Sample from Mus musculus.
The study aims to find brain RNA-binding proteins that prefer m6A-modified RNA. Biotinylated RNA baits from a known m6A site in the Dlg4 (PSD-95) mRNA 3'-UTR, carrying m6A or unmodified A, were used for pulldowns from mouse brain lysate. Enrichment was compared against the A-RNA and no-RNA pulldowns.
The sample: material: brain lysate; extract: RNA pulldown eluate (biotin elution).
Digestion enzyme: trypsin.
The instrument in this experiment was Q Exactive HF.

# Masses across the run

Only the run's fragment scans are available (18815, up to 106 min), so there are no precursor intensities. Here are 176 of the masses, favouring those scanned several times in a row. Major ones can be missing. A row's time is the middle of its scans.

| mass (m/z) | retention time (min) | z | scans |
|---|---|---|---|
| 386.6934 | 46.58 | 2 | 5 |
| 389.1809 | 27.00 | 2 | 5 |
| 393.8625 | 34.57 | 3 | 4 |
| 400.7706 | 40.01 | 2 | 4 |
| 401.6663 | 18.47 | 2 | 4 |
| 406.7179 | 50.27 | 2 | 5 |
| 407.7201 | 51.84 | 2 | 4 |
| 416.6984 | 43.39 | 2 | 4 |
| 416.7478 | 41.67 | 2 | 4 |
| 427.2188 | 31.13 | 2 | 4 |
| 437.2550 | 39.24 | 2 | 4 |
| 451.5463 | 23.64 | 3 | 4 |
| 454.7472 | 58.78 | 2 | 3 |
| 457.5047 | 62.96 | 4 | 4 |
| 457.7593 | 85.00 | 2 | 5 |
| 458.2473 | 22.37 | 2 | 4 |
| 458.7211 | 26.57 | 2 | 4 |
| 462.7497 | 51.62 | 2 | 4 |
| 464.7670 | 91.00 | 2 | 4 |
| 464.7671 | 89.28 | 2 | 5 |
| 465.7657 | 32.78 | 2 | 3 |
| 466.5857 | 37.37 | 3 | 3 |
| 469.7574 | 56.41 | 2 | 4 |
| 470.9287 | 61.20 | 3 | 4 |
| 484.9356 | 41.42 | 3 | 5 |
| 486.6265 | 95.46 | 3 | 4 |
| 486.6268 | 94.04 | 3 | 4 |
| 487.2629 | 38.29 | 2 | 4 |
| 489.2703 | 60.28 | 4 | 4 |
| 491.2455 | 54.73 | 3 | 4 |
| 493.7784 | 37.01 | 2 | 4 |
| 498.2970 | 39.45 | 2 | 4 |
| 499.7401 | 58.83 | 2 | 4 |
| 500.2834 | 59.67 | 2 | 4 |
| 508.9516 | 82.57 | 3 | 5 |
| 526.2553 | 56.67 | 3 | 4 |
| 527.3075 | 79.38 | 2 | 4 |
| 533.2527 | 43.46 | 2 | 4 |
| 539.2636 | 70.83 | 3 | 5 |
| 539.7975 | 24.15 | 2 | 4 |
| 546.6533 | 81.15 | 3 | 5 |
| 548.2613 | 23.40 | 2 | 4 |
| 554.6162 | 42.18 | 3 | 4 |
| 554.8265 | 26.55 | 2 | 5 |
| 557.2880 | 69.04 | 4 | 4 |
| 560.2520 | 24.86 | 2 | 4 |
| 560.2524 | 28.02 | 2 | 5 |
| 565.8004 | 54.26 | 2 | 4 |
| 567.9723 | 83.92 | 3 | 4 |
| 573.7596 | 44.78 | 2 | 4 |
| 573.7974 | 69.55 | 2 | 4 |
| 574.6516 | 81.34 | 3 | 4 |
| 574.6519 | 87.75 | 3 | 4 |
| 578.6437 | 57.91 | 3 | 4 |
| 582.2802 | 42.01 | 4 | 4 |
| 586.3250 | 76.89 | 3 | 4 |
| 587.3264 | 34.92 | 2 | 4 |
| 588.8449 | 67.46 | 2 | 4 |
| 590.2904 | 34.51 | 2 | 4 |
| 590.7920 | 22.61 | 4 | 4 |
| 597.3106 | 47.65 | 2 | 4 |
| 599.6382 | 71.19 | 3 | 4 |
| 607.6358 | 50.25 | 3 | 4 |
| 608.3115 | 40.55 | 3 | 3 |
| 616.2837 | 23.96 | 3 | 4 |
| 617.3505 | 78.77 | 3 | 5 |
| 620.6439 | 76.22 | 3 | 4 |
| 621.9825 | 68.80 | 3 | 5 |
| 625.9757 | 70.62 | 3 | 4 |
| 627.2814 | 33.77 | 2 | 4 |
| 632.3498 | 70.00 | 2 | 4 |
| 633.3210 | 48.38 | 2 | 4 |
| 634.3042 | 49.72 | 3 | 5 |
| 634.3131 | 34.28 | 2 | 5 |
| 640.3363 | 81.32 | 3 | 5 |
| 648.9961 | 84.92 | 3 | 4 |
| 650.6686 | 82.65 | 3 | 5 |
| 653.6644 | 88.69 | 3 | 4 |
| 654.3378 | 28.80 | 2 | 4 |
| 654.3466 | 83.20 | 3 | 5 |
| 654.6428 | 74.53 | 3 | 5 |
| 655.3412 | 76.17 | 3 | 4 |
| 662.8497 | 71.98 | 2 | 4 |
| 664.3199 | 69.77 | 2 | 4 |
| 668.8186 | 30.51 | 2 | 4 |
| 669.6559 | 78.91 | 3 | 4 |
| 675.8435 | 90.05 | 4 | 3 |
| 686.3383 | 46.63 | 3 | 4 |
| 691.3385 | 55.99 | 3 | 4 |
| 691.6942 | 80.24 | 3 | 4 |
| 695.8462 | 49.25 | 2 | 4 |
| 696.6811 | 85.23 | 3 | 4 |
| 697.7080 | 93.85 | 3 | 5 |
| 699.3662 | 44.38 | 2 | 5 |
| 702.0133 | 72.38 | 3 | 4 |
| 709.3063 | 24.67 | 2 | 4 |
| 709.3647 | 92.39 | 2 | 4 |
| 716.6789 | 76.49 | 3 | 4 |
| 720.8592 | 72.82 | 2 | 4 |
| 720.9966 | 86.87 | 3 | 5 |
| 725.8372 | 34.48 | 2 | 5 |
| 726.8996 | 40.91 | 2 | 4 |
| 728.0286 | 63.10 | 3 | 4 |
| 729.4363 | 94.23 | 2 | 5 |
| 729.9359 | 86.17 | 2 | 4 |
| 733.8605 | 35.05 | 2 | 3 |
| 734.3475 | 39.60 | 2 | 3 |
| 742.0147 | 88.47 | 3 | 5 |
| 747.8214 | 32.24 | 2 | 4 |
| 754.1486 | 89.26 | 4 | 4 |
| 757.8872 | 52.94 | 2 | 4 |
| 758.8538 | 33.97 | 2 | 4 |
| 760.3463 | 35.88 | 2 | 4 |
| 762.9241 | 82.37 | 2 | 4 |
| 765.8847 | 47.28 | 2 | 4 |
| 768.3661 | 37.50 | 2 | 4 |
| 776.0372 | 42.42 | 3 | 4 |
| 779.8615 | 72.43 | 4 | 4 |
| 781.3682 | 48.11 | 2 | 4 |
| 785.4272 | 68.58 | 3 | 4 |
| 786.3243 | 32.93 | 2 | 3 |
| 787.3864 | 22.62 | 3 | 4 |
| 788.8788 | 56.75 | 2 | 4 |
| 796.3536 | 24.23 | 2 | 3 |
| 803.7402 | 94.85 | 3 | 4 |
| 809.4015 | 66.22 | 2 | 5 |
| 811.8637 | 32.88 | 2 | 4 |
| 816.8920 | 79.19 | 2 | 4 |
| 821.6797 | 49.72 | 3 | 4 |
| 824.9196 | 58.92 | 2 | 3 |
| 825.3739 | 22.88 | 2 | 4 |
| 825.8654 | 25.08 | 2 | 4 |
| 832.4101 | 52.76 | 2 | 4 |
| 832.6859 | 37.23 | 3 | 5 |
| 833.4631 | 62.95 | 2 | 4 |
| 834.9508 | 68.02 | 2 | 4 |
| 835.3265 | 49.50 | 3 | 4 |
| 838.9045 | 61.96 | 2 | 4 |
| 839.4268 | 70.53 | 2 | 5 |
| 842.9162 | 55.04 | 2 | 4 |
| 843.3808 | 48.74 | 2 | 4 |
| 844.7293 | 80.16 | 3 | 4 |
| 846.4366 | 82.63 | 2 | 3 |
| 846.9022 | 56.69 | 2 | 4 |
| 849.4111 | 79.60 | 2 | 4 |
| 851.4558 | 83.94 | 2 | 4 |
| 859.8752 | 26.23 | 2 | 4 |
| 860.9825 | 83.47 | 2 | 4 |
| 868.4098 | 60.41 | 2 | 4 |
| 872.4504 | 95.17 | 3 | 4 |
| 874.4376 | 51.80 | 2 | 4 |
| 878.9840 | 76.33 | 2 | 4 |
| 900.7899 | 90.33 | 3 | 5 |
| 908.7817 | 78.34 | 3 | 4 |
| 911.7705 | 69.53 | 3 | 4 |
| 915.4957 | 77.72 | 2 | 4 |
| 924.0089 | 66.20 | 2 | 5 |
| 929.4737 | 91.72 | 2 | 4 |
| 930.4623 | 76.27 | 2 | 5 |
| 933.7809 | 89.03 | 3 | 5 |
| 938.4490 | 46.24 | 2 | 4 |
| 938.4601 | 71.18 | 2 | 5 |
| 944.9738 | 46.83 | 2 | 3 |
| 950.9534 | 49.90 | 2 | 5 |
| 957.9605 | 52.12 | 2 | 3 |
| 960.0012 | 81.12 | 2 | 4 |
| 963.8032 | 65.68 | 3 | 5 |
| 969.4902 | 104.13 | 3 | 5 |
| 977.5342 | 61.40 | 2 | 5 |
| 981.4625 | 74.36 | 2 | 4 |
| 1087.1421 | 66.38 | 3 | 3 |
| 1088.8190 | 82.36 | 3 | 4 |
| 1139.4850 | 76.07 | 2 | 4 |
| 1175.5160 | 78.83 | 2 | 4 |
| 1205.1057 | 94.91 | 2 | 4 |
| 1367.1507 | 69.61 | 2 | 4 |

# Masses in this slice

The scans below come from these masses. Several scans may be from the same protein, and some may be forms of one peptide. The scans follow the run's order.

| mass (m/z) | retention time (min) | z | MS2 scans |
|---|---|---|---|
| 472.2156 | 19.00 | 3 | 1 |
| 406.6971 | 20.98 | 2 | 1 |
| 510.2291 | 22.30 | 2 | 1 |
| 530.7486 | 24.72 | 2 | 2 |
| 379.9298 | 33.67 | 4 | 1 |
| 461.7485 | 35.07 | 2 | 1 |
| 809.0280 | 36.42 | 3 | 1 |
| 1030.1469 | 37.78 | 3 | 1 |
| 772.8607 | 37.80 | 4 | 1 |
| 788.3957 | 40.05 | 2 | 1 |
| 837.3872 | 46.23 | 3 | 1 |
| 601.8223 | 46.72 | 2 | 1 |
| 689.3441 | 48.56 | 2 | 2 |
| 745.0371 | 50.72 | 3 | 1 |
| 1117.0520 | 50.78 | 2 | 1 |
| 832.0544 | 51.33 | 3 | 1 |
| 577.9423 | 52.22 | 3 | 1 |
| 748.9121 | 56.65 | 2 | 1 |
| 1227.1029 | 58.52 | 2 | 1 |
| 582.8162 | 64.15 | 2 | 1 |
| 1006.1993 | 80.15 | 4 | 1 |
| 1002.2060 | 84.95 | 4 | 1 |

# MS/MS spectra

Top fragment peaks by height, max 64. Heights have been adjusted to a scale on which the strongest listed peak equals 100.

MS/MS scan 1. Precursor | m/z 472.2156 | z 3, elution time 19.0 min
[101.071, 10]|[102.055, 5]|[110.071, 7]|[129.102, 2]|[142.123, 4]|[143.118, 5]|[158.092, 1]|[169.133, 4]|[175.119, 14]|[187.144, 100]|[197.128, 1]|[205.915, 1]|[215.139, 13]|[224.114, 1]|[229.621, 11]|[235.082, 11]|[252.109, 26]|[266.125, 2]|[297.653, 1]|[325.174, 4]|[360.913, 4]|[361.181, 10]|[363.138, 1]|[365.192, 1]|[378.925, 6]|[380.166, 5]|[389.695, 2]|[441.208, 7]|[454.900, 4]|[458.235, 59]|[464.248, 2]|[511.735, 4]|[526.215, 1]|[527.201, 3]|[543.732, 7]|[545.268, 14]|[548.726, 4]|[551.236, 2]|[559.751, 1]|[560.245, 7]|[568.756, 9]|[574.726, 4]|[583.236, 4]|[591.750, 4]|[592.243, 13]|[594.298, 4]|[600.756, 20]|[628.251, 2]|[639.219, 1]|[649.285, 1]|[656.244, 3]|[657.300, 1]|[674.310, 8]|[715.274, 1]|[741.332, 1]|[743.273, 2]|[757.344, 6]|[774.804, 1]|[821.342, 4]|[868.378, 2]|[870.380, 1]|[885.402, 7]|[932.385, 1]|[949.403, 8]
Peak identities: 175.119 [y1 +R], 361.181 [y3 +GE], 458.235 [y4 +P], 229.621 [y4(2+)], 545.268 [y5 +S], 674.310 [y6 +E], 821.342 [y7 +M(ox)], 949.403 [y8 +Q], 543.732 [y9(2+) +H], 600.756 [y10(2+) +N], 657.300 [y11(2+) +I], 215.139 [b2 +TI], 594.298 [b5 +NHQ], 297.653 [b5(2+)], 741.332 [b6 +M(ox)], 870.380 [b7 +E], 158.092 [y1-17], 441.208 [y4-17], 757.344 [y7-64], 885.402 [y8-64], 932.385 [y8-17], 511.735 [y9-64(2+)], 568.756 [y10-64(2+)], 591.750 [y10-18(2+)], 592.243 [y10-17(2+)], 197.128 [b2-18], 187.144 [a2], 224.114 [internal-NH-28], 252.109 [internal-NH], 266.125 [internal-HQ], 365.192 [internal-INH], 380.166 [internal-NHQ], 527.201 [internal-NHQM(ox)], 101.071 [Q immonium], 102.055 [E immonium], 110.071 [H immonium]
ID: TINHQM(ox)ESPGER, 99%
From: LIM and calponin homology domains-containing protein 1 (Limch1, Q3UH68)

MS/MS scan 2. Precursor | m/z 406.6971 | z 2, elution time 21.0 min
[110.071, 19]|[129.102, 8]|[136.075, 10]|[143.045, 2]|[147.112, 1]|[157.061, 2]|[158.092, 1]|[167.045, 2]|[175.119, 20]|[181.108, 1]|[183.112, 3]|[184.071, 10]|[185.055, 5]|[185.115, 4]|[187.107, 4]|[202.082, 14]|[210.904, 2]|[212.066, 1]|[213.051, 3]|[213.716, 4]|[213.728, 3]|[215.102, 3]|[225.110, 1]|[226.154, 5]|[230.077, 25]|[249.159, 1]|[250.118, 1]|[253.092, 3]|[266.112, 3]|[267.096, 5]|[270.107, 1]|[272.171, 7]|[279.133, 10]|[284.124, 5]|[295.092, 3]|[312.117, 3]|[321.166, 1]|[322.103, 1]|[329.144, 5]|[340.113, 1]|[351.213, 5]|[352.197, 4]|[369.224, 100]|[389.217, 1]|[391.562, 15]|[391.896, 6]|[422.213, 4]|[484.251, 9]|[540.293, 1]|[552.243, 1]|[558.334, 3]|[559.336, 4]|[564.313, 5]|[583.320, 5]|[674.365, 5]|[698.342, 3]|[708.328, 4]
Peak identities: 175.119 [y1 +R], 272.171 [y2 +P], 369.224 [y3 +P], 484.251 [y4 +D], 583.320 [y5 +V], 698.342 [y6 +D], 230.077 [b2 +ND], 329.144 [b3 +V], 158.092 [y1-17], 351.213 [y3-18], 352.197 [y3-17], 212.066 [b2-18], 213.051 [b2-17], 312.117 [b3-17], 202.082 [a2], 187.107 [internal-DV-28], 215.102 [internal-DV]
ID: NDVDPPR, 99%
From: Serine/threonine-protein kinase BRSK1 (Brsk1, Q5RJI5)

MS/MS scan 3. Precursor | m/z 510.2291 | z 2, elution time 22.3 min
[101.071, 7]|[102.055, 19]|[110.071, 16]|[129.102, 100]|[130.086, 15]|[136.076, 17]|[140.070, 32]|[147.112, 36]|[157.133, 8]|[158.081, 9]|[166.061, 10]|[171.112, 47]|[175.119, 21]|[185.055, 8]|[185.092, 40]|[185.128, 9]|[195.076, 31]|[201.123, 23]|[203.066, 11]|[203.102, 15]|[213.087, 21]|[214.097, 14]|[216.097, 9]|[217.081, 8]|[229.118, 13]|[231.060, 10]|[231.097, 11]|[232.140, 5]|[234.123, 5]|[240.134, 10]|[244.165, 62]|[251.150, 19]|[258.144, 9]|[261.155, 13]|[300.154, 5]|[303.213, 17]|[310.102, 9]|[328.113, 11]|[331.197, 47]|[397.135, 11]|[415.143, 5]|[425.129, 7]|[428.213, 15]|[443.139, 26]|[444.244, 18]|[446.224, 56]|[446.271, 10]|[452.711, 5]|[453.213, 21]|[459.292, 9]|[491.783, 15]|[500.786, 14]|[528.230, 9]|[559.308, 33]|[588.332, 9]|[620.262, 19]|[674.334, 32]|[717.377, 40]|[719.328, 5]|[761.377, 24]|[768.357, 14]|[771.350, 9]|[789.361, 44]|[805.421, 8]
Peak identities: 147.112 [y1 +K], 244.165 [y2 +P], 331.197 [y3 +S], 446.224 [y4 +D], 559.308 [y5 +I], 674.334 [y6 +D], 789.361 [y7 +D], 231.097 [b2 +ET], 129.102 [y1-18], 130.086 [y1-17], 428.213 [y4-18], 771.350 [y7-18], 213.087 [b2-18], 328.113 [b3-18], 443.139 [b4-18], 102.055 [a1], 203.102 [a2]
ID: ETDDIDSPK, 99%
From: LIM and calponin homology domains-containing protein 1 (Limch1, Q3UH68)

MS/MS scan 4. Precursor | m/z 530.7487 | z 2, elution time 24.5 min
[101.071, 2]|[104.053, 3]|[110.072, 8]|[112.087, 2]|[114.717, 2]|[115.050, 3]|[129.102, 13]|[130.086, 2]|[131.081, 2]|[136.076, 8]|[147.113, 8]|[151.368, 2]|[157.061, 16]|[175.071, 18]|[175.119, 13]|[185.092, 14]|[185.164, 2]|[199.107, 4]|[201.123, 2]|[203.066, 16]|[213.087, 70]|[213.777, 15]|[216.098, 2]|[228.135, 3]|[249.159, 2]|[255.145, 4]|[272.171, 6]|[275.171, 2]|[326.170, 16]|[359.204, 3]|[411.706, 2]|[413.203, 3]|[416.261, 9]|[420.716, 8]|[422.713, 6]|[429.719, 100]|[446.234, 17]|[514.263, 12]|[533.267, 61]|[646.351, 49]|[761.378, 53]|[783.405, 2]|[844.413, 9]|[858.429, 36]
Peak identities: 175.119 [y1 +R], 272.171 [y2 +P], 359.204 [y3 +S], 446.234 [y4 +S], 533.267 [y5 +S], 646.351 [y6 +L], 761.378 [y7 +D], 858.429 [y8 +P], 429.719 [y8(2+)], 203.066 [b2 +SD], 255.145 [y2-17], 420.716 [y8-18(2+)], 175.071 [a2], 185.092 [internal-SP], 201.123 [internal-LS], 213.087 [internal-DP], 326.170 [internal-PDL], 413.203 [internal-PDLS], 112.087 [R-17 immonium]
ID: SDPDLSSSPR, 99%
From: Serine/threonine-protein kinase BRSK1 (Brsk1, Q5RJI5)

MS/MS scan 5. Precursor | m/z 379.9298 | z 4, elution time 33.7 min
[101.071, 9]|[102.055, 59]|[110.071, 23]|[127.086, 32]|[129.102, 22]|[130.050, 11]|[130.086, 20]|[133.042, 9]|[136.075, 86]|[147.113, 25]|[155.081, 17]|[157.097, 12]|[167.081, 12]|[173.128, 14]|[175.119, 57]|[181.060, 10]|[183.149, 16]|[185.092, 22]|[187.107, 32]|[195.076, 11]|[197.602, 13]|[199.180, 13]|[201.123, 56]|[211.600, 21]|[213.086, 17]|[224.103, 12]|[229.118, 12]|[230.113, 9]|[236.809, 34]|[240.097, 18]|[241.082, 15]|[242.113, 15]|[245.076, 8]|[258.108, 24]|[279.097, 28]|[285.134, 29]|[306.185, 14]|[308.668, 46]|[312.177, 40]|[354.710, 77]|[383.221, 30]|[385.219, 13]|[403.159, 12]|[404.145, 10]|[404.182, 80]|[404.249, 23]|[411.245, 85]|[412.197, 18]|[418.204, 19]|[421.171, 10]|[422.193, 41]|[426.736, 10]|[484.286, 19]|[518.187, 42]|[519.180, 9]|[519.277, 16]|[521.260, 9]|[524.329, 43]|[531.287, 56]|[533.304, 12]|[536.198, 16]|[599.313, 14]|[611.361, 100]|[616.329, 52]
Peak identities: 175.119 [y1 +R], 312.177 [y2 +H], 411.245 [y3 +V], 524.329 [y4 +I], 611.361 [y5 +S], 306.185 [y5(2+)], 354.710 [y6(2+) +P], 236.809 [y6(3+)], 383.221 [y7(2+) +G], 426.736 [y8(2+) +S], 258.108 [b2 +QE], 421.171 [b3 +Y], 536.198 [b4 +D], 240.097 [b2-18], 241.082 [b2-17], 403.159 [b3-18], 404.145 [b3-17], 518.187 [b4-18], 101.071 [a1], 230.113 [a2], 127.086 [internal-GP-28], 155.081 [internal-GP], 157.097 [internal-PS-28], 167.081 [internal-PS-18], 173.128 [internal-SI-28], 185.092 [internal-PS], 201.123 [internal-SI], 224.103 [internal-SGP-18], 242.113 [internal-SGP], 245.076 [internal-DE], 279.097 [internal-YD], 102.055 [E immonium], 110.071 [H immonium], 136.075 [Y immonium]
ID: QEYDESGPSIVHR, 99%
From: Actin, cytoplasmic 2 (Actg1, P63260) (or a close relative)
Probably mixed in: HFHVPDTGVK (3+, m/z 379.53): 147.113 [y1], 285.134 [b2], 404.249 [y4], 422.193 [b3], 519.277 [y5], 521.260 [b4], 616.329 [y6]

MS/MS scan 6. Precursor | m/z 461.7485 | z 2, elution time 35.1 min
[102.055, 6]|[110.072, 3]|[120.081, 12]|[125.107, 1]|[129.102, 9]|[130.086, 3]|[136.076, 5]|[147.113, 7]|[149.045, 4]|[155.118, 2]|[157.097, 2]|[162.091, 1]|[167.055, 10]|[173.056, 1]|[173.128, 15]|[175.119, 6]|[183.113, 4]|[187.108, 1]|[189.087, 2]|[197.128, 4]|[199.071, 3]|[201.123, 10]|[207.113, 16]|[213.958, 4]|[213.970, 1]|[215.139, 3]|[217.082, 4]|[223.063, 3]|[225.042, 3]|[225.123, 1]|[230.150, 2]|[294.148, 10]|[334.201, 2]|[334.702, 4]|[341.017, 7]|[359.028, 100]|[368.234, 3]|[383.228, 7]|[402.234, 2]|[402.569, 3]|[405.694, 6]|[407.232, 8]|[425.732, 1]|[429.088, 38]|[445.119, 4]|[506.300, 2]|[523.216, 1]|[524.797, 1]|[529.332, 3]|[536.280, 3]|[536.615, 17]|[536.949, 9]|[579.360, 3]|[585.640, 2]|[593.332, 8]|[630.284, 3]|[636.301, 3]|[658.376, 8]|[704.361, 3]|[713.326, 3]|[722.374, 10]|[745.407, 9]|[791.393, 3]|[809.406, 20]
Peak identities: 147.113 [y1 +K], 294.148 [y2 +M(ox)], 407.232 [y3 +L], 506.300 [y4 +V], 593.332 [y5 +S], 722.374 [y6 +E], 809.406 [y7 +S], 201.123 [b2 +LS], 129.102 [y1-18], 130.086 [y1-17], 230.150 [y2-64], 529.332 [y5-64], 658.376 [y6-64], 704.361 [y6-18], 745.407 [y7-64], 791.393 [y7-18], 183.113 [b2-18], 173.128 [a2], 102.055 [E immonium]
ID: LSESVLM(ox)K, 99%
From: Serine/threonine-protein kinase BRSK1 (Brsk1, Q5RJI5) (or a close relative)

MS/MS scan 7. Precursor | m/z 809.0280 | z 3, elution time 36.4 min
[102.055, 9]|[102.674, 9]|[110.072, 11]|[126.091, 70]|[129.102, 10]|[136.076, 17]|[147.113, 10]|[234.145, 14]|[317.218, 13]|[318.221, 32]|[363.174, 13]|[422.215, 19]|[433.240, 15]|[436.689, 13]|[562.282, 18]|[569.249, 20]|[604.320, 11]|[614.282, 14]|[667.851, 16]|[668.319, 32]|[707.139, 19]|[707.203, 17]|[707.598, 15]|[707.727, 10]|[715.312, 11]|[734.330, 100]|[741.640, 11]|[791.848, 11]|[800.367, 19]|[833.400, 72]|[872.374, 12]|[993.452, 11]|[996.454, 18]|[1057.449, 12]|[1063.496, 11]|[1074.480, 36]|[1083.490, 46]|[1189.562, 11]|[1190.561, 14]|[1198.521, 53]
Peak identities: 147.113 [y1 +K], 234.145 [y2 +S], 433.240 [y4 +AQ], 562.282 [y5 +E], 734.330 [y7 +GD], 833.400 [y8 +V], 996.454 [y9 +Y], 1083.490 [y10 +S], 1198.521 [y11 +D], 422.215 [b4], 569.249 [b5 +M(ox)], 668.319 [b6 +V], 363.174 [b7(2+) +G], 872.374 [b8 +M(ox)], 436.689 [b8(2+)], 1057.449 [b10 +GQ], 614.282 [b11(2+) +K(ac)], 715.312 [b13(2+) +DS], 129.102 [y1-18], 604.320 [b6-64], 993.452 [b10-64], 102.055 [E immonium], 110.072 [H immonium], 126.091 [K(ac)-17 immonium], 136.076 [Y immonium]
ID: HQGVM(ox)VGM(ox)GQK(ac)DSYVGDEAQSK, 99%
From: Actin, cytoplasmic 2 (Actg1, P63260) (or a close relative)

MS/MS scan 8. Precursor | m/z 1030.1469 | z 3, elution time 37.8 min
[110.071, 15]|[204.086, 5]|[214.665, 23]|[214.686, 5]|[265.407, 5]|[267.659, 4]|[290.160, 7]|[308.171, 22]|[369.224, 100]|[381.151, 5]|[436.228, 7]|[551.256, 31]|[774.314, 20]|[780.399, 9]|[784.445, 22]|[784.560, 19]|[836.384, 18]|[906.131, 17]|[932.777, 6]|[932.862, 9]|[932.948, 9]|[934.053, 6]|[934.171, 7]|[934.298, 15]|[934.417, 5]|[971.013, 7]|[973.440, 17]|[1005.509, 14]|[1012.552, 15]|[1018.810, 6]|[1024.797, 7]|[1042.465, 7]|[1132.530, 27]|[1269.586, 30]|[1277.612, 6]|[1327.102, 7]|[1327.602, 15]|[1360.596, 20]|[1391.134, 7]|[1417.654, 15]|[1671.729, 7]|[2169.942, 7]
Peak identities: 369.224 [y3 +PPR], 780.399 [y7], 1005.509 [y9 +PQ], 1277.612 [y12 +GTN], 836.384 [y15(2+) +PHC(cam)], 1269.586 [y24(2+)], 1327.102 [y25(2+) +D], 1391.134 [y26(2+) +Q], 973.440 [y27(3+) +H], 308.171 [b3 +GIH], 436.228 [b4 +Q], 551.256 [b5 +D], 1417.654 [b14], 1042.465 [b20(2+)], 1360.596 [b26(2+)], 290.160 [b3-18], 381.151 [internal-HQD], 110.071 [H immonium], 1327.602 [y25(2+) iso1]
ID: GIHQDPQLEAEAGAPHC(cam)GTNPQPAQDPPR, 90%
From: LIM and calponin homology domains-containing protein 1 (Limch1, Q3UH68)

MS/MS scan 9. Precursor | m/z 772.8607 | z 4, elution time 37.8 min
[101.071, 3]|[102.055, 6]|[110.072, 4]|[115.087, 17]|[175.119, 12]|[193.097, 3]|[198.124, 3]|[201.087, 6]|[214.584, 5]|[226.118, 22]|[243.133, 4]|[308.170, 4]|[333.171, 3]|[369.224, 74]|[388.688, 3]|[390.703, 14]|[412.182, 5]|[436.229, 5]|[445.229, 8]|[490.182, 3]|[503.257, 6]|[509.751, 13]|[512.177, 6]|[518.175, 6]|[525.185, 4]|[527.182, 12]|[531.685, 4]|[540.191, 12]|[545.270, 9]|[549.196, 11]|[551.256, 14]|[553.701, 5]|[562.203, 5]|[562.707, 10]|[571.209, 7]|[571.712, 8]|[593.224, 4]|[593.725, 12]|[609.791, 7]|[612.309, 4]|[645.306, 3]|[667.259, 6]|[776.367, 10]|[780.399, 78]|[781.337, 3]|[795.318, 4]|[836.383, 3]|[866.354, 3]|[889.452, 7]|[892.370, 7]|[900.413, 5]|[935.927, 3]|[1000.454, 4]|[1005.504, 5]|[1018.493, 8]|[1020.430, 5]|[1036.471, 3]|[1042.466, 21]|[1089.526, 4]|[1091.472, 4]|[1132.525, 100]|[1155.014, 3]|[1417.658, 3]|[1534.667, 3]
Same neutral mass as scan 8, in a different charge state and at about the same time. Recurring here: that scan's b4, b5, b14, b20(2+), y3, y7, y9 and y15(2+).
Peak identities: 175.119 [y1 +R], 369.224 [y3 +PP], 612.309 [y5 +QD], 780.399 [y7 +PA], 390.703 [y7(2+)], 1005.504 [y9 +PQ], 503.257 [y9(2+)], 836.383 [y15(2+)], 900.413 [y17(2+) +GA], 935.927 [y18(2+) +A], 1000.454 [y19(2+) +E], 308.170 [b3 +GIH], 436.229 [b4 +Q], 551.256 [b5 +D], 776.367 [b7 +PQ], 388.688 [b7(2+)], 889.452 [b8 +L], 445.229 [b8(2+)], 1018.493 [b9 +E], 509.751 [b9(2+)], 1089.526 [b10 +A], 545.270 [b10(2+)], 609.791 [b11(2+) +E], 645.306 [b12(2+) +A], 1417.658 [b14 +GA], 1042.466 [b20(2+)], 1155.014 [b22(2+) +PQ], 333.171 [y6-18(2+)], 198.124 [internal-PQ-28], 201.087 [internal-EA], 226.118 [internal-PQ], 243.133 [internal-LE], 412.182 [internal-PAQD], 667.259 [internal-PHC(cam)GTN], 101.071 [Q immonium], 102.055 [E immonium], 110.072 [H immonium]
ID: GIHQDPQLEAEAGAPHC(cam)GTNPQPAQDPPR, 99%
From: LIM and calponin homology domains-containing protein 1 (Limch1, Q3UH68)

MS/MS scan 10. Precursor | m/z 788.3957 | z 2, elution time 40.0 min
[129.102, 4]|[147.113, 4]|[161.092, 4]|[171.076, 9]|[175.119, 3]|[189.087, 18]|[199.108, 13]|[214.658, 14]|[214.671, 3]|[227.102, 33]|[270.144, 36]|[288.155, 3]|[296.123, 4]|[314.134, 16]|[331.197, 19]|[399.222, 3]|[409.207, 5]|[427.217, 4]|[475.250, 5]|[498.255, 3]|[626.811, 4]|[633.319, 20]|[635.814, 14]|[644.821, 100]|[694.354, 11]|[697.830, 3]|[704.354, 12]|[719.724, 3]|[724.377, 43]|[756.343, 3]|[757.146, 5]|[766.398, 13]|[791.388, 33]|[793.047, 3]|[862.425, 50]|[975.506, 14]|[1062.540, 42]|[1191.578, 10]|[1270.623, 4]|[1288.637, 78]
Peak identities: 147.113 [y1 +K], 331.197 [y3 +PS], 475.250 [y5 +GS], 633.319 [y7 +GT], 704.354 [y8 +A], 791.388 [y9 +S], 862.425 [y10 +A], 975.506 [y11 +I], 1062.540 [y12 +S], 1191.578 [y13 +E], 1288.637 [y14 +P], 644.821 [y14(2+)], 694.354 [y15(2+) +V], 189.087 [b2 +TS], 288.155 [b3 +V], 129.102 [y1-18], 1270.623 [y14-18], 635.814 [y14-18(2+)], 171.076 [b2-18], 270.144 [b3-18], 161.092 [a2], 199.108 [internal-PE-28], 227.102 [internal-PE], 296.123 [internal-PES-18], 314.134 [internal-PES], 427.217 [internal-PESI], 498.255 [internal-PESIA]
ID: TSVPESIASAGTGSPSK, 99%
From: LIM and calponin homology domains-containing protein 1 (Limch1, Q3UH68)

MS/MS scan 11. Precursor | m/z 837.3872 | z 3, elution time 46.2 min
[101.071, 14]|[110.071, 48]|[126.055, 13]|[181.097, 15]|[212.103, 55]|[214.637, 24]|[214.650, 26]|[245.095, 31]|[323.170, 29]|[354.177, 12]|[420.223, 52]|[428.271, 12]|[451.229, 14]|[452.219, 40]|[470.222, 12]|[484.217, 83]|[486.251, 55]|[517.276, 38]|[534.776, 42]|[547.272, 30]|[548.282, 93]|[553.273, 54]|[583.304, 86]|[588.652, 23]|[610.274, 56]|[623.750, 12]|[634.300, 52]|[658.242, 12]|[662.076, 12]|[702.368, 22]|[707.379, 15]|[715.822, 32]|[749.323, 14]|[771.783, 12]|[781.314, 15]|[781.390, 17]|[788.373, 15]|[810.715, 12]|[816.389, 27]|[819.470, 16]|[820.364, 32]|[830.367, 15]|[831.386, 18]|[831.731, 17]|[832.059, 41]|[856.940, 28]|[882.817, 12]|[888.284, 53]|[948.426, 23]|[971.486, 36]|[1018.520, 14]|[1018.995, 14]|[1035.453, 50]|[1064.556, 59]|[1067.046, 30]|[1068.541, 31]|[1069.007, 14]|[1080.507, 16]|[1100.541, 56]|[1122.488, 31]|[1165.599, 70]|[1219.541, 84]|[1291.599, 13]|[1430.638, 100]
Peak identities: 547.272 [y5], 634.300 [y6 +S], 749.323 [y7 +D], 820.364 [y8 +A], 948.426 [y9 +Q], 1035.453 [y10 +S], 1122.488 [y11 +S], 1219.541 [y12 +P], 610.274 [y12(2+)], 1430.638 [y14 +PN], 715.822 [y14(2+)], 1069.007 [y20(2+)], 788.373 [y22(3+) +PE], 245.095 [b2 +M(ox)P], 830.367 [b7], 484.217 [b8(2+) +H], 1080.507 [b9 +L], 1291.599 [b11 +PN], 181.097 [b2-64], 831.386 [precursor-18(3+)], 101.071 [Q immonium], 110.071 [H immonium]
ID: M(ox)PETNQLHLPNPSSQADSPSSEK, 99%
From: LIM and calponin homology domains-containing protein 1 (Limch1, Q3UH68)

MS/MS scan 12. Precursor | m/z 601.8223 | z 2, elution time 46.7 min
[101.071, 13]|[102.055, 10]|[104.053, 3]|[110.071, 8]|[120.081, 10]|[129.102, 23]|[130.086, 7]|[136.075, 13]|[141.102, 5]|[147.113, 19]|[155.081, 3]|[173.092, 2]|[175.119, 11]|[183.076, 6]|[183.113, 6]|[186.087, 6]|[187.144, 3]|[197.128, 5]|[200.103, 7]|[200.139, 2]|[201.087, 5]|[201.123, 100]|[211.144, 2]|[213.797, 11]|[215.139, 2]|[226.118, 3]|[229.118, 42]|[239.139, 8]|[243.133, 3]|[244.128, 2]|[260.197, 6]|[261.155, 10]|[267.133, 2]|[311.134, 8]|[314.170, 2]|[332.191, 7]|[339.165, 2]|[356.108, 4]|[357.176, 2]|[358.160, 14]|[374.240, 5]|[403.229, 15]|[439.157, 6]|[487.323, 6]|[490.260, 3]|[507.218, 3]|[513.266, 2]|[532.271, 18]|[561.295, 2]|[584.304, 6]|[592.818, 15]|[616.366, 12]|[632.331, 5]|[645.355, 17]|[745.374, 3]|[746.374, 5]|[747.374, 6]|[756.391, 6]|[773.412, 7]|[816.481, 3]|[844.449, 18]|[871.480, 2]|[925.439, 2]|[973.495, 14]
Peak identities: 147.113 [y1 +K], 260.197 [y2 +I], 374.240 [y3 +N], 487.323 [y4 +I], 616.366 [y5 +E], 816.481 [y7 +SI], 186.087 [b2 +QG], 129.102 [y1-18], 130.086 [y1-17], 925.439 [b9-18], 101.071 [a1], 592.818 [precursor-18(2+)], 102.055 [E immonium]
ID: QGSNSIEINIK, 99%
From: LIM and calponin homology domains-containing protein 1 (Limch1, Q3UH68)
Probably mixed in: DLEAQIEAANK (2+, m/z 601.31): 229.118 [b2], 261.155 [y2], 332.191 [y3], 358.160 [b3], 403.229 [y4], 532.271 [y5], 645.355 [y6], 773.412 [y7], 844.449 [y8], 973.495 [y9]

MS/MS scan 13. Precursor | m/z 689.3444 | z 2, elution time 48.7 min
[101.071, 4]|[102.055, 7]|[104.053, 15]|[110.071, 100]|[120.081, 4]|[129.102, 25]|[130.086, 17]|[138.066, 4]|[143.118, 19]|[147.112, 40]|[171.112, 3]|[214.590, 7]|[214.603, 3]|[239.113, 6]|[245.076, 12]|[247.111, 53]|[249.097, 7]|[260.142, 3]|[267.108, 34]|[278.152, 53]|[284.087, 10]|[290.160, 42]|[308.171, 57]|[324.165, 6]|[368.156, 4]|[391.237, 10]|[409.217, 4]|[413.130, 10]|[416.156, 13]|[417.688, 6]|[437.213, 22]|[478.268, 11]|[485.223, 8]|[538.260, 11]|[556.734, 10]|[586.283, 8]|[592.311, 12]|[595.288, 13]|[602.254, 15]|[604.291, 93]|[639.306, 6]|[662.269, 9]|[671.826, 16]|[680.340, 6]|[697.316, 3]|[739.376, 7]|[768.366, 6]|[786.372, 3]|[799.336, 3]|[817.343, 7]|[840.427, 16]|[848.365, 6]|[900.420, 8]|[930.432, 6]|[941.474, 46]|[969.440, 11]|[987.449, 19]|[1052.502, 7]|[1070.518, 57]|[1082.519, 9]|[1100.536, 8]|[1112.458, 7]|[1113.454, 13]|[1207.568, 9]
Peak identities: 147.112 [y1 +K], 278.152 [y2 +M], 391.237 [y3 +I], 478.268 [y4 +S], 592.311 [y5 +N], 739.376 [y6 +F], 840.427 [y7 +T], 941.474 [y8 +T], 1070.518 [y9 +E], 1207.568 [y10 +H], 604.291 [y10(2+)], 171.112 [b2 +GI], 308.171 [b3 +H], 437.213 [b4 +E], 538.260 [b5 +T], 639.306 [b6 +T], 786.372 [b7 +F], 900.420 [b8 +N], 987.449 [b9 +S], 1100.536 [b10 +I], 129.102 [y1-18], 130.086 [y1-17], 260.142 [y2-18], 1052.502 [y9-18], 595.288 [y10-18(2+)], 290.160 [b3-18], 768.366 [b7-18], 969.440 [b9-18], 485.223 [b9-18(2+)], 1082.519 [b10-18], 143.118 [a2], 409.217 [a4], 680.340 [precursor-18(2+)], 239.113 [internal-HE-28], 249.097 [internal-HE-18], 267.108 [internal-HE], 368.156 [internal-HET], 102.055 [E immonium], 104.053 [M immonium], 110.071 [H immonium], 120.081 [F immonium]
ID: GIHETTFNSIMK, 99%
From: Actin, cytoplasmic 2 (Actg1, P63260) (or a close relative)

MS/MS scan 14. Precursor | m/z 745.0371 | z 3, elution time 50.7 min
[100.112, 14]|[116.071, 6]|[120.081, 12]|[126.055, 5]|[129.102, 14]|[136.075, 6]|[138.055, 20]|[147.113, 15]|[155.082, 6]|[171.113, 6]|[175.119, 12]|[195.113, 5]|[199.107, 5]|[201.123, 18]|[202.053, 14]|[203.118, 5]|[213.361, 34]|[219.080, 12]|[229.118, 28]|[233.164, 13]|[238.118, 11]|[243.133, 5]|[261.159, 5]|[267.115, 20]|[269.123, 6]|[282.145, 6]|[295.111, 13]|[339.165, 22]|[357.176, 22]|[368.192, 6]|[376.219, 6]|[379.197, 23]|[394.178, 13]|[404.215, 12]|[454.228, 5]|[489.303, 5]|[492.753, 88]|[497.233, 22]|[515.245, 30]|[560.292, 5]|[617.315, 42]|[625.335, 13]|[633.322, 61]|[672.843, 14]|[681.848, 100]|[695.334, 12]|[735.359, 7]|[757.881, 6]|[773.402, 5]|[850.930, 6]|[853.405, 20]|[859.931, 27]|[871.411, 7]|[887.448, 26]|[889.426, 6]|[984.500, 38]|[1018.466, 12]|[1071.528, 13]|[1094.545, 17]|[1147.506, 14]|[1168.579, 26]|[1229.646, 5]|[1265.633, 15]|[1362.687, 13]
Peak identities: 175.119 [y1 +R], 560.292 [y5], 617.315 [y6 +G], 773.402 [y8 +GV], 887.448 [y10 +GG], 984.500 [y11 +P], 492.753 [y11(2+)], 1071.528 [y12 +S], 1168.579 [y13 +P], 1265.633 [y14 +P], 633.322 [y14(2+)], 1362.687 [y15 +P], 681.848 [y15(2+)], 859.931 [y19(2+)], 357.176 [b4], 515.245 [b6 +GT], 871.411 [b10], 672.843 [y15-18(2+)], 850.930 [y19-18(2+)], 238.118 [b3-18], 339.165 [b4-18], 497.233 [b6-18], 853.405 [b10-18], 155.082 [internal-PG], 171.113 [internal-PT-28], 195.113 [internal-PP], 199.107 [internal-PT], 269.123 [internal-PGGG], 282.145 [internal-PPS], 368.192 [internal-PGGGV], 379.197 [internal-PPPS], 454.228 [internal-PTGTP]
ID: ASPTGTPGTTPPPSPGGGVGGAAWR, 99%
From: Serine/threonine-protein kinase BRSK1 (Brsk1, Q5RJI5)

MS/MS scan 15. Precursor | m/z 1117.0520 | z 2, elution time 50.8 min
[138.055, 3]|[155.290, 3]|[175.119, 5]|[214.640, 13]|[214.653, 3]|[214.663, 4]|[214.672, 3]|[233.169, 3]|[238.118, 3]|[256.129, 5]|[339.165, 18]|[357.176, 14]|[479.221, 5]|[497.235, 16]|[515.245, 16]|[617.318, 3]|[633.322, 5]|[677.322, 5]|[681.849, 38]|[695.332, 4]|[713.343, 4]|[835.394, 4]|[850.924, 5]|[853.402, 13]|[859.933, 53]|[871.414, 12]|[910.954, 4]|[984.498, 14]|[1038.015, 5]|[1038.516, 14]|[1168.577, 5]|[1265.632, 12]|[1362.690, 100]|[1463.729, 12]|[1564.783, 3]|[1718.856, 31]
Same neutral mass as scan 14, at another charge and at about the same time. Shared peaks include that scan's y6, y11, y13, y14, y14(2+), y15, y15(2+) and y19(2+).
Peak identities: 175.119 [y1 +R], 617.318 [y6], 984.498 [y11], 1168.577 [y13 +PS], 1265.632 [y14 +P], 633.322 [y14(2+)], 1362.690 [y15 +P], 681.849 [y15(2+)], 1463.729 [y16 +T], 1564.783 [y17 +T], 1718.856 [y19 +PG], 859.933 [y19(2+)], 1038.015 [y23(2+)], 256.129 [b3 +ASP], 357.176 [b4 +T], 515.245 [b6 +GT], 871.414 [b10], 850.924 [y19-18(2+)], 238.118 [b3-18], 339.165 [b4-18], 497.235 [b6-18], 853.402 [b10-18]
ID: ASPTGTPGTTPPPSPGGGVGGAAWR, 99%
From: Serine/threonine-protein kinase BRSK1 (Brsk1, Q5RJI5)

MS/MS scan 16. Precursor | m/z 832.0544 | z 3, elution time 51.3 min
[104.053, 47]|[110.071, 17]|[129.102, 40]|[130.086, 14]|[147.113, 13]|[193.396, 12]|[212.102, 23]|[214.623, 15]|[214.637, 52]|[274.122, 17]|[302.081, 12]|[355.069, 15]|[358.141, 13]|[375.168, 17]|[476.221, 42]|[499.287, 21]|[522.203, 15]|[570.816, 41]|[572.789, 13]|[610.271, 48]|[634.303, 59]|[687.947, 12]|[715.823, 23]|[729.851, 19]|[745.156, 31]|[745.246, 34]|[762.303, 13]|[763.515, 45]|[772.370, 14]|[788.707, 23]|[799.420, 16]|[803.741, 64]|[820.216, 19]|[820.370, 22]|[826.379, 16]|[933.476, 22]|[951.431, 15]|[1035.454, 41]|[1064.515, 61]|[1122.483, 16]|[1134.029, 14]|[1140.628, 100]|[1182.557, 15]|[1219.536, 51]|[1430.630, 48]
Against scan 11, this peptide measures about 16.00 Da lighter. Recurring here: that scan's y6, y8, y10, y11, y12, y12(2+), y14 and y14(2+). Shifted by that mass, divided by the ion's charge: that scan's b8(2+) to 476.221, b9 to 1064.515.
Peak identities: 147.113 [y1 +K], 634.303 [y6], 375.168 [y7(2+) +D], 820.370 [y8 +A], 1035.454 [y10 +SQ], 1122.483 [y11 +S], 1219.536 [y12 +P], 610.271 [y12(2+)], 1430.630 [y14 +PN], 715.823 [y14(2+)], 772.370 [y15(2+) +L], 358.141 [b3 +MPE], 951.431 [b8], 476.221 [b8(2+)], 1064.515 [b9 +L], 129.102 [y1-18], 130.086 [y1-17], 826.379 [precursor-17(3+)], 212.102 [internal-PN], 104.053 [M immonium], 110.071 [H immonium]
ID: MPETNQLHLPNPSSQADSPSSEK, 90%
From: LIM and calponin homology domains-containing protein 1 (Limch1, Q3UH68)

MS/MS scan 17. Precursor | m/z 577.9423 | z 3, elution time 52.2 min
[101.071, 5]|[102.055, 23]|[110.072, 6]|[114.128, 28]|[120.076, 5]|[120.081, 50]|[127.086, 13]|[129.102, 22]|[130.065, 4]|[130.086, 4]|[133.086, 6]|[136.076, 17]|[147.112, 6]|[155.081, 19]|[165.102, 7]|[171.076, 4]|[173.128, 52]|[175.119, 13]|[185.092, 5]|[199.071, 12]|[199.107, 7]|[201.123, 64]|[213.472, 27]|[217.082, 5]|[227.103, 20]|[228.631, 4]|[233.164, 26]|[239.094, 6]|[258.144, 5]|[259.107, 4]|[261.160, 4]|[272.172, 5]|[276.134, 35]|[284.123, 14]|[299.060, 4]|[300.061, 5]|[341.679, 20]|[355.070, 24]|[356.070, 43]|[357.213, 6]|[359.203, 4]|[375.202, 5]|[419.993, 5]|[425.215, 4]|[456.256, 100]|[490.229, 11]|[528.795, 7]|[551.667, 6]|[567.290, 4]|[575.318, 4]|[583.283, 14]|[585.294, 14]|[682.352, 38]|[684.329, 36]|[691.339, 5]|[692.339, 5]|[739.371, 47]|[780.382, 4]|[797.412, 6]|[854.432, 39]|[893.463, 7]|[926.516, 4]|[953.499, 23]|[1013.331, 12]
Peak identities: 175.119 [y1 +R], 272.172 [y2 +P], 359.203 [y3 +S], 456.256 [y4 +P], 228.631 [y4(2+)], 585.294 [y5 +E], 682.352 [y6 +P], 341.679 [y6(2+)], 739.371 [y7 +G], 276.134 [b2 +FQ], 375.202 [b3 +V], 490.229 [b4 +D], 567.290 [y5-18], 259.107 [b2-17], 284.123 [internal-EGP], 101.071 [Q immonium], 102.055 [E immonium], 120.081 [F immonium]
ID: FQVDISSSEGPEPSPR, 99%
From: Serine/threonine-protein kinase BRSK1 (Brsk1, Q5RJI5)

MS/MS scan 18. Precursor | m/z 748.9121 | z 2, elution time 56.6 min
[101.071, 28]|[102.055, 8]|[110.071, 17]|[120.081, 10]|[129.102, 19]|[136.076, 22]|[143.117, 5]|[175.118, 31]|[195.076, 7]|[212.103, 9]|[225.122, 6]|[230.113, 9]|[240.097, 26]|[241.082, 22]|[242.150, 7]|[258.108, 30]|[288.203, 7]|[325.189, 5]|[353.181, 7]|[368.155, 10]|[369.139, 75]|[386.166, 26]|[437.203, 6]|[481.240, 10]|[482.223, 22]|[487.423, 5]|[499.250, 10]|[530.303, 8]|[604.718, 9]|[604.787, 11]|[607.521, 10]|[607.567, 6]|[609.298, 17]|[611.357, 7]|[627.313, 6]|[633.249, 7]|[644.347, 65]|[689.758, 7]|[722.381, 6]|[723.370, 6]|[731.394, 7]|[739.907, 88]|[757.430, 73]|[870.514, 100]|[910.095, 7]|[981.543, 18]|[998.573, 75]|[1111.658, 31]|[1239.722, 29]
Peak identities: 175.118 [y1 +R], 288.203 [y2 +L], 530.303 [y4 +NQ], 644.347 [y5 +N], 757.430 [y6 +I], 870.514 [y7 +L], 998.573 [y8 +Q], 1111.658 [y9 +L], 1239.722 [y10 +Q], 258.108 [b2 +QE], 386.166 [b3 +Q], 499.250 [b4 +L], 627.313 [b5 +Q], 981.543 [y8-17], 240.097 [b2-18], 241.082 [b2-17], 368.155 [b3-18], 369.139 [b3-17], 481.240 [b4-18], 482.223 [b4-17], 609.298 [b5-18], 722.381 [b6-18], 723.370 [b6-17], 101.071 [a1], 230.113 [a2], 739.907 [precursor-18(2+)], 242.150 [internal-QL], 102.055 [E immonium]
ID: QEQLQLINNQLR, 99%
From: LIM and calponin homology domains-containing protein 1 (Limch1, Q3UH68)

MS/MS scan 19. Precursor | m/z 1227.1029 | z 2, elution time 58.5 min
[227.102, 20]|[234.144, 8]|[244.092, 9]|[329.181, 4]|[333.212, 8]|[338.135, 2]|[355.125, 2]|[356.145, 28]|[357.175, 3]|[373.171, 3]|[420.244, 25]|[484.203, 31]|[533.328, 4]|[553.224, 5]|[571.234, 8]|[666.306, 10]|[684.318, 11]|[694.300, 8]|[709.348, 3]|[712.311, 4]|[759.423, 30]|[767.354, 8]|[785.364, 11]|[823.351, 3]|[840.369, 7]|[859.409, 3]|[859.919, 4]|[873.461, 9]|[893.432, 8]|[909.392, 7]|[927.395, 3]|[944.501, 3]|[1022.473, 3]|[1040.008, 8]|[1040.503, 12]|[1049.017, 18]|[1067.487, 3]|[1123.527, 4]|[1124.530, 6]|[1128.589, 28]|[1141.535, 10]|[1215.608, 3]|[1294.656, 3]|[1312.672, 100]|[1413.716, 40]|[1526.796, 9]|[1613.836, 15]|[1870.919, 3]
Peak identities: 234.144 [y2 +SK], 333.212 [y3 +V], 420.244 [y4 +S], 533.328 [y5 +I], 759.423 [y7 +PE], 873.461 [y8 +N], 944.501 [y9 +A], 1128.589 [y11 +PS], 1215.608 [y12 +S], 1312.672 [y13 +P], 1413.716 [y14 +T], 1526.796 [y15 +L], 1613.836 [y16 +S], 1870.919 [y18 +EQ], 1049.017 [y20(2+) +PE], 244.092 [b3 +EGG], 357.175 [b4 +L], 712.311 [b7 +PEE], 840.369 [b8 +Q], 927.395 [b9 +S], 1141.535 [b11 +LT], 1294.656 [y13-18], 1040.008 [y20-18(2+)], 694.300 [b7-18], 823.351 [b8-17], 909.392 [b9-18], 1022.473 [b10-18], 1123.527 [b11-18], 329.181 [a4], 684.318 [a7], 227.102 [internal-PE], 338.135 [internal-PEE-18], 356.145 [internal-PEE], 484.203 [internal-PEEQ], 571.234 [internal-PEEQS], 1040.503 [y20-18(2+) iso1], 1124.530 [b11-18 iso1]
ID: EGGLPEEQSLTPSPSANPEISVSK, 99%
From: LIM and calponin homology domains-containing protein 1 (Limch1, Q3UH68)

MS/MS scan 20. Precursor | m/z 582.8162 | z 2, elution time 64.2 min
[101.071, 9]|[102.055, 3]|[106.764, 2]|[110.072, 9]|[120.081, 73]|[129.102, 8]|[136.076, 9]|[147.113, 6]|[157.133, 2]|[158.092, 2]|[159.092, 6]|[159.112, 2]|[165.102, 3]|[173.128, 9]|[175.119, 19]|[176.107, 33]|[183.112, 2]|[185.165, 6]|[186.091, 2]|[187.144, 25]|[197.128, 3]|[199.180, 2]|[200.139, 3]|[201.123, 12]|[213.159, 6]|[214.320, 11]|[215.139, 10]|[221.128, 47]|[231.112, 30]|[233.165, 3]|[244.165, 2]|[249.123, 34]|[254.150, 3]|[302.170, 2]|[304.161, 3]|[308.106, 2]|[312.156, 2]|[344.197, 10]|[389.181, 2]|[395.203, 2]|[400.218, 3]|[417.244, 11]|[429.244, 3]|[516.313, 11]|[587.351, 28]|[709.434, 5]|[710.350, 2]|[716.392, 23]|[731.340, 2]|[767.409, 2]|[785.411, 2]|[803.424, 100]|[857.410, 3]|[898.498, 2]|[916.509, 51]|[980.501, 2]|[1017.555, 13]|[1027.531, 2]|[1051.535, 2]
Peak identities: 175.119 [y1 +R], 304.161 [y2 +E], 417.244 [y3 +L], 516.313 [y4 +V], 587.351 [y5 +A], 716.392 [y6 +E], 803.424 [y7 +S], 916.509 [y8 +I], 1017.555 [y9 +T], 249.123 [b2 +FT], 158.092 [y1-17], 400.218 [y3-17], 785.411 [y7-18], 898.498 [y8-18], 231.112 [b2-18], 344.197 [b3-18], 221.128 [a2], 173.128 [internal-IS-28], 183.112 [internal-IS-18], 185.165 [internal-VL-28], 187.144 [internal-TI-28], 197.128 [internal-TI-18], 201.123 [internal-IS], 213.159 [internal-VL], 215.139 [internal-TI], 302.170 [internal-TIS], 102.055 [E immonium], 120.081 [F immonium]
ID: FTISEAVLER, 99%
From: LIM and calponin homology domains-containing protein 1 (Limch1, Q3UH68)

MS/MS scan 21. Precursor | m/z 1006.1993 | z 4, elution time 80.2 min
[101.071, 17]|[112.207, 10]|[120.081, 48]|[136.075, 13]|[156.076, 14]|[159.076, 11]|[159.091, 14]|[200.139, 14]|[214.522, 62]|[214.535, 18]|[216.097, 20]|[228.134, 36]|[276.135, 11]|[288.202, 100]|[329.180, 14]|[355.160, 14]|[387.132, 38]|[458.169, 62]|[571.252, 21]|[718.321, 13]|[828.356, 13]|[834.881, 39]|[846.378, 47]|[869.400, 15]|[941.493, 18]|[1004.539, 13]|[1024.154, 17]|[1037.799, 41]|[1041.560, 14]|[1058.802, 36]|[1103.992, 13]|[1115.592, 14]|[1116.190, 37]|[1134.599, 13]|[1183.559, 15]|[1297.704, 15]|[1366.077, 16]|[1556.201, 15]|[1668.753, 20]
Peak identities: 288.202 [y2 +IR], 387.132 [b3 +C(cam)PE], 458.169 [b4 +A], 571.252 [b5 +L], 718.321 [b6 +F], 846.378 [b7 +Q], 101.071 [Q immonium], 120.081 [F immonium]
ID: C(cam)PEALFQPSFLGM(ox)ESC(cam)GIHETTFNSIM(ox)KC(cam)DVDIR, 60%
From: Actin, cytoplasmic 2 (Actg1, P63260) (or a close relative), if the peptide is right

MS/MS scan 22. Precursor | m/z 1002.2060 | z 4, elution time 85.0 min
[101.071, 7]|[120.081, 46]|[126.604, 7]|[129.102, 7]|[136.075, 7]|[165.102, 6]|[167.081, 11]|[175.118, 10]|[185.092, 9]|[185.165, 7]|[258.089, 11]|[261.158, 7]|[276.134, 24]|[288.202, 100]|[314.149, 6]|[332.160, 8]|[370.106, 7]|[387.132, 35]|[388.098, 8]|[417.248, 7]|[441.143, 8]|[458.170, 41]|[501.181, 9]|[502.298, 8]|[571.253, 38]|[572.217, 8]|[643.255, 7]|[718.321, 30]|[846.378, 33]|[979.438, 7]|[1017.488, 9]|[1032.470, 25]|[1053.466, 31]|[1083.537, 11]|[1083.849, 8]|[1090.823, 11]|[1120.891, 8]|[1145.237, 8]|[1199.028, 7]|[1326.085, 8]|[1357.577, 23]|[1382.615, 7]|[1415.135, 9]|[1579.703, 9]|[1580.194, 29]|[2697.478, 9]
Peak identities: 175.118 [y1 +R], 288.202 [y2 +I], 502.298 [y4 +VD], 1415.135 [y24(2+)], 258.089 [b2 +C(cam)P], 387.132 [b3 +E], 458.170 [b4 +A], 571.253 [b5 +L], 718.321 [b6 +F], 846.378 [b7 +Q], 167.081 [internal-PS-18], 185.092 [internal-PS], 261.158 [internal-LF], 276.134 [internal-FQ], 314.149 [internal-PSF-18], 332.160 [internal-PSF], 101.071 [Q immonium], 120.081 [F immonium]
ID: C(cam)PEALFQPSFLGMESC(cam)GIHETTFNSIM(ox)KC(cam)DVDIR, 65% or C(cam)PEALFQPSFLGM(ox)ESC(cam)GIHETTFNSIMKC(cam)DVDIR, 25%
From: Actin, cytoplasmic 2 (Actg1, P63260) (or a close relative)

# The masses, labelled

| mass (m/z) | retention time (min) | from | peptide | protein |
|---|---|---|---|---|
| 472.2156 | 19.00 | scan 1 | TINHQM(ox)ESPGER | Limch1 |
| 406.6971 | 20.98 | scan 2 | NDVDPPR | Brsk1 |
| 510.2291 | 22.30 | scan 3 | ETDDIDSPK | Limch1 |
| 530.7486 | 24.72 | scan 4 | SDPDLSSSPR | Brsk1 |
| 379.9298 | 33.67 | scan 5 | QEYDESGPSIVHR | Actg1 (or a close relative) |
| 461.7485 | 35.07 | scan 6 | LSESVLM(ox)K | Brsk1 (or a close relative) |
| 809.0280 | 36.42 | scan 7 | HQGVM(ox)VGM(ox)GQK(ac)DSYVGDEAQSK | Actg1 (or a close relative) |
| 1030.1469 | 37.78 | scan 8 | GIHQDPQLEAEAGAPHC(cam)GTNPQPAQDPPR | Limch1 |
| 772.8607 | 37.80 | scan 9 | GIHQDPQLEAEAGAPHC(cam)GTNPQPAQDPPR | Limch1 |
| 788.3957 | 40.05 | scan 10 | TSVPESIASAGTGSPSK | Limch1 |
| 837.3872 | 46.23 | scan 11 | M(ox)PETNQLHLPNPSSQADSPSSEK | Limch1 |
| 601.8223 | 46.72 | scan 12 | QGSNSIEINIK | Limch1 |
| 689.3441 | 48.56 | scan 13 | GIHETTFNSIMK | Actg1 (or a close relative) |
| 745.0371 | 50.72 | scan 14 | ASPTGTPGTTPPPSPGGGVGGAAWR | Brsk1 |
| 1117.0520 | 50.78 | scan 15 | ASPTGTPGTTPPPSPGGGVGGAAWR | Brsk1 |
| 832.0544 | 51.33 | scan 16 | MPETNQLHLPNPSSQADSPSSEK | Limch1 |
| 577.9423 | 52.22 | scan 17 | FQVDISSSEGPEPSPR | Brsk1 |
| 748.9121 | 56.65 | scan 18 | QEQLQLINNQLR | Limch1 |
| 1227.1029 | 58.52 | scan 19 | EGGLPEEQSLTPSPSANPEISVSK | Limch1 |
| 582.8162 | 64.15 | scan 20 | FTISEAVLER | Limch1 |
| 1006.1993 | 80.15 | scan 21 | C(cam)PEALFQPSFLGM(ox)ESC(cam)GIHETTFNSIM(ox)KC(cam)DVDIR (uncertain) | Actg1 (or a close relative), if the peptide is right |
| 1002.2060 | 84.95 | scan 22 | C(cam)PEALFQPSFLGMESC(cam)GIHETTFNSIM(ox)KC(cam)DVDIR (site uncertain) | Actg1 (or a close relative) |

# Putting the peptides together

- Scans 1, 3, 8, 9, 10, 11, 12, 16, 18, 19 and 20: 9 peptides of LIM and calponin homology domains-containing protein 1 (Limch1, Q3UH68). These scans cover residues 163-171, 347-358, 450-459, 510-526, 609-619, 734-756, 889-941 and 966-977 of its 1057 residues.
- Scans 2, 4, 6, 14, 15 and 17: 5 peptides of Serine/threonine-protein kinase BRSK1 (Brsk1, Q5RJI5). These scans cover residues 70-77, 373-379, 526-550, 663-678 and 751-760 of its 778 residues. 1 of the peptides could also come from a close relative.
- Scans 5, 7, 13 and 22: 4 peptides of Actin, cytoplasmic 2 (Actg1, P63260). These scans cover residues 40-61, 257-290 and 360-372 of its 375 residues. Each could also come from a close relative. Scan 21 may belong here too.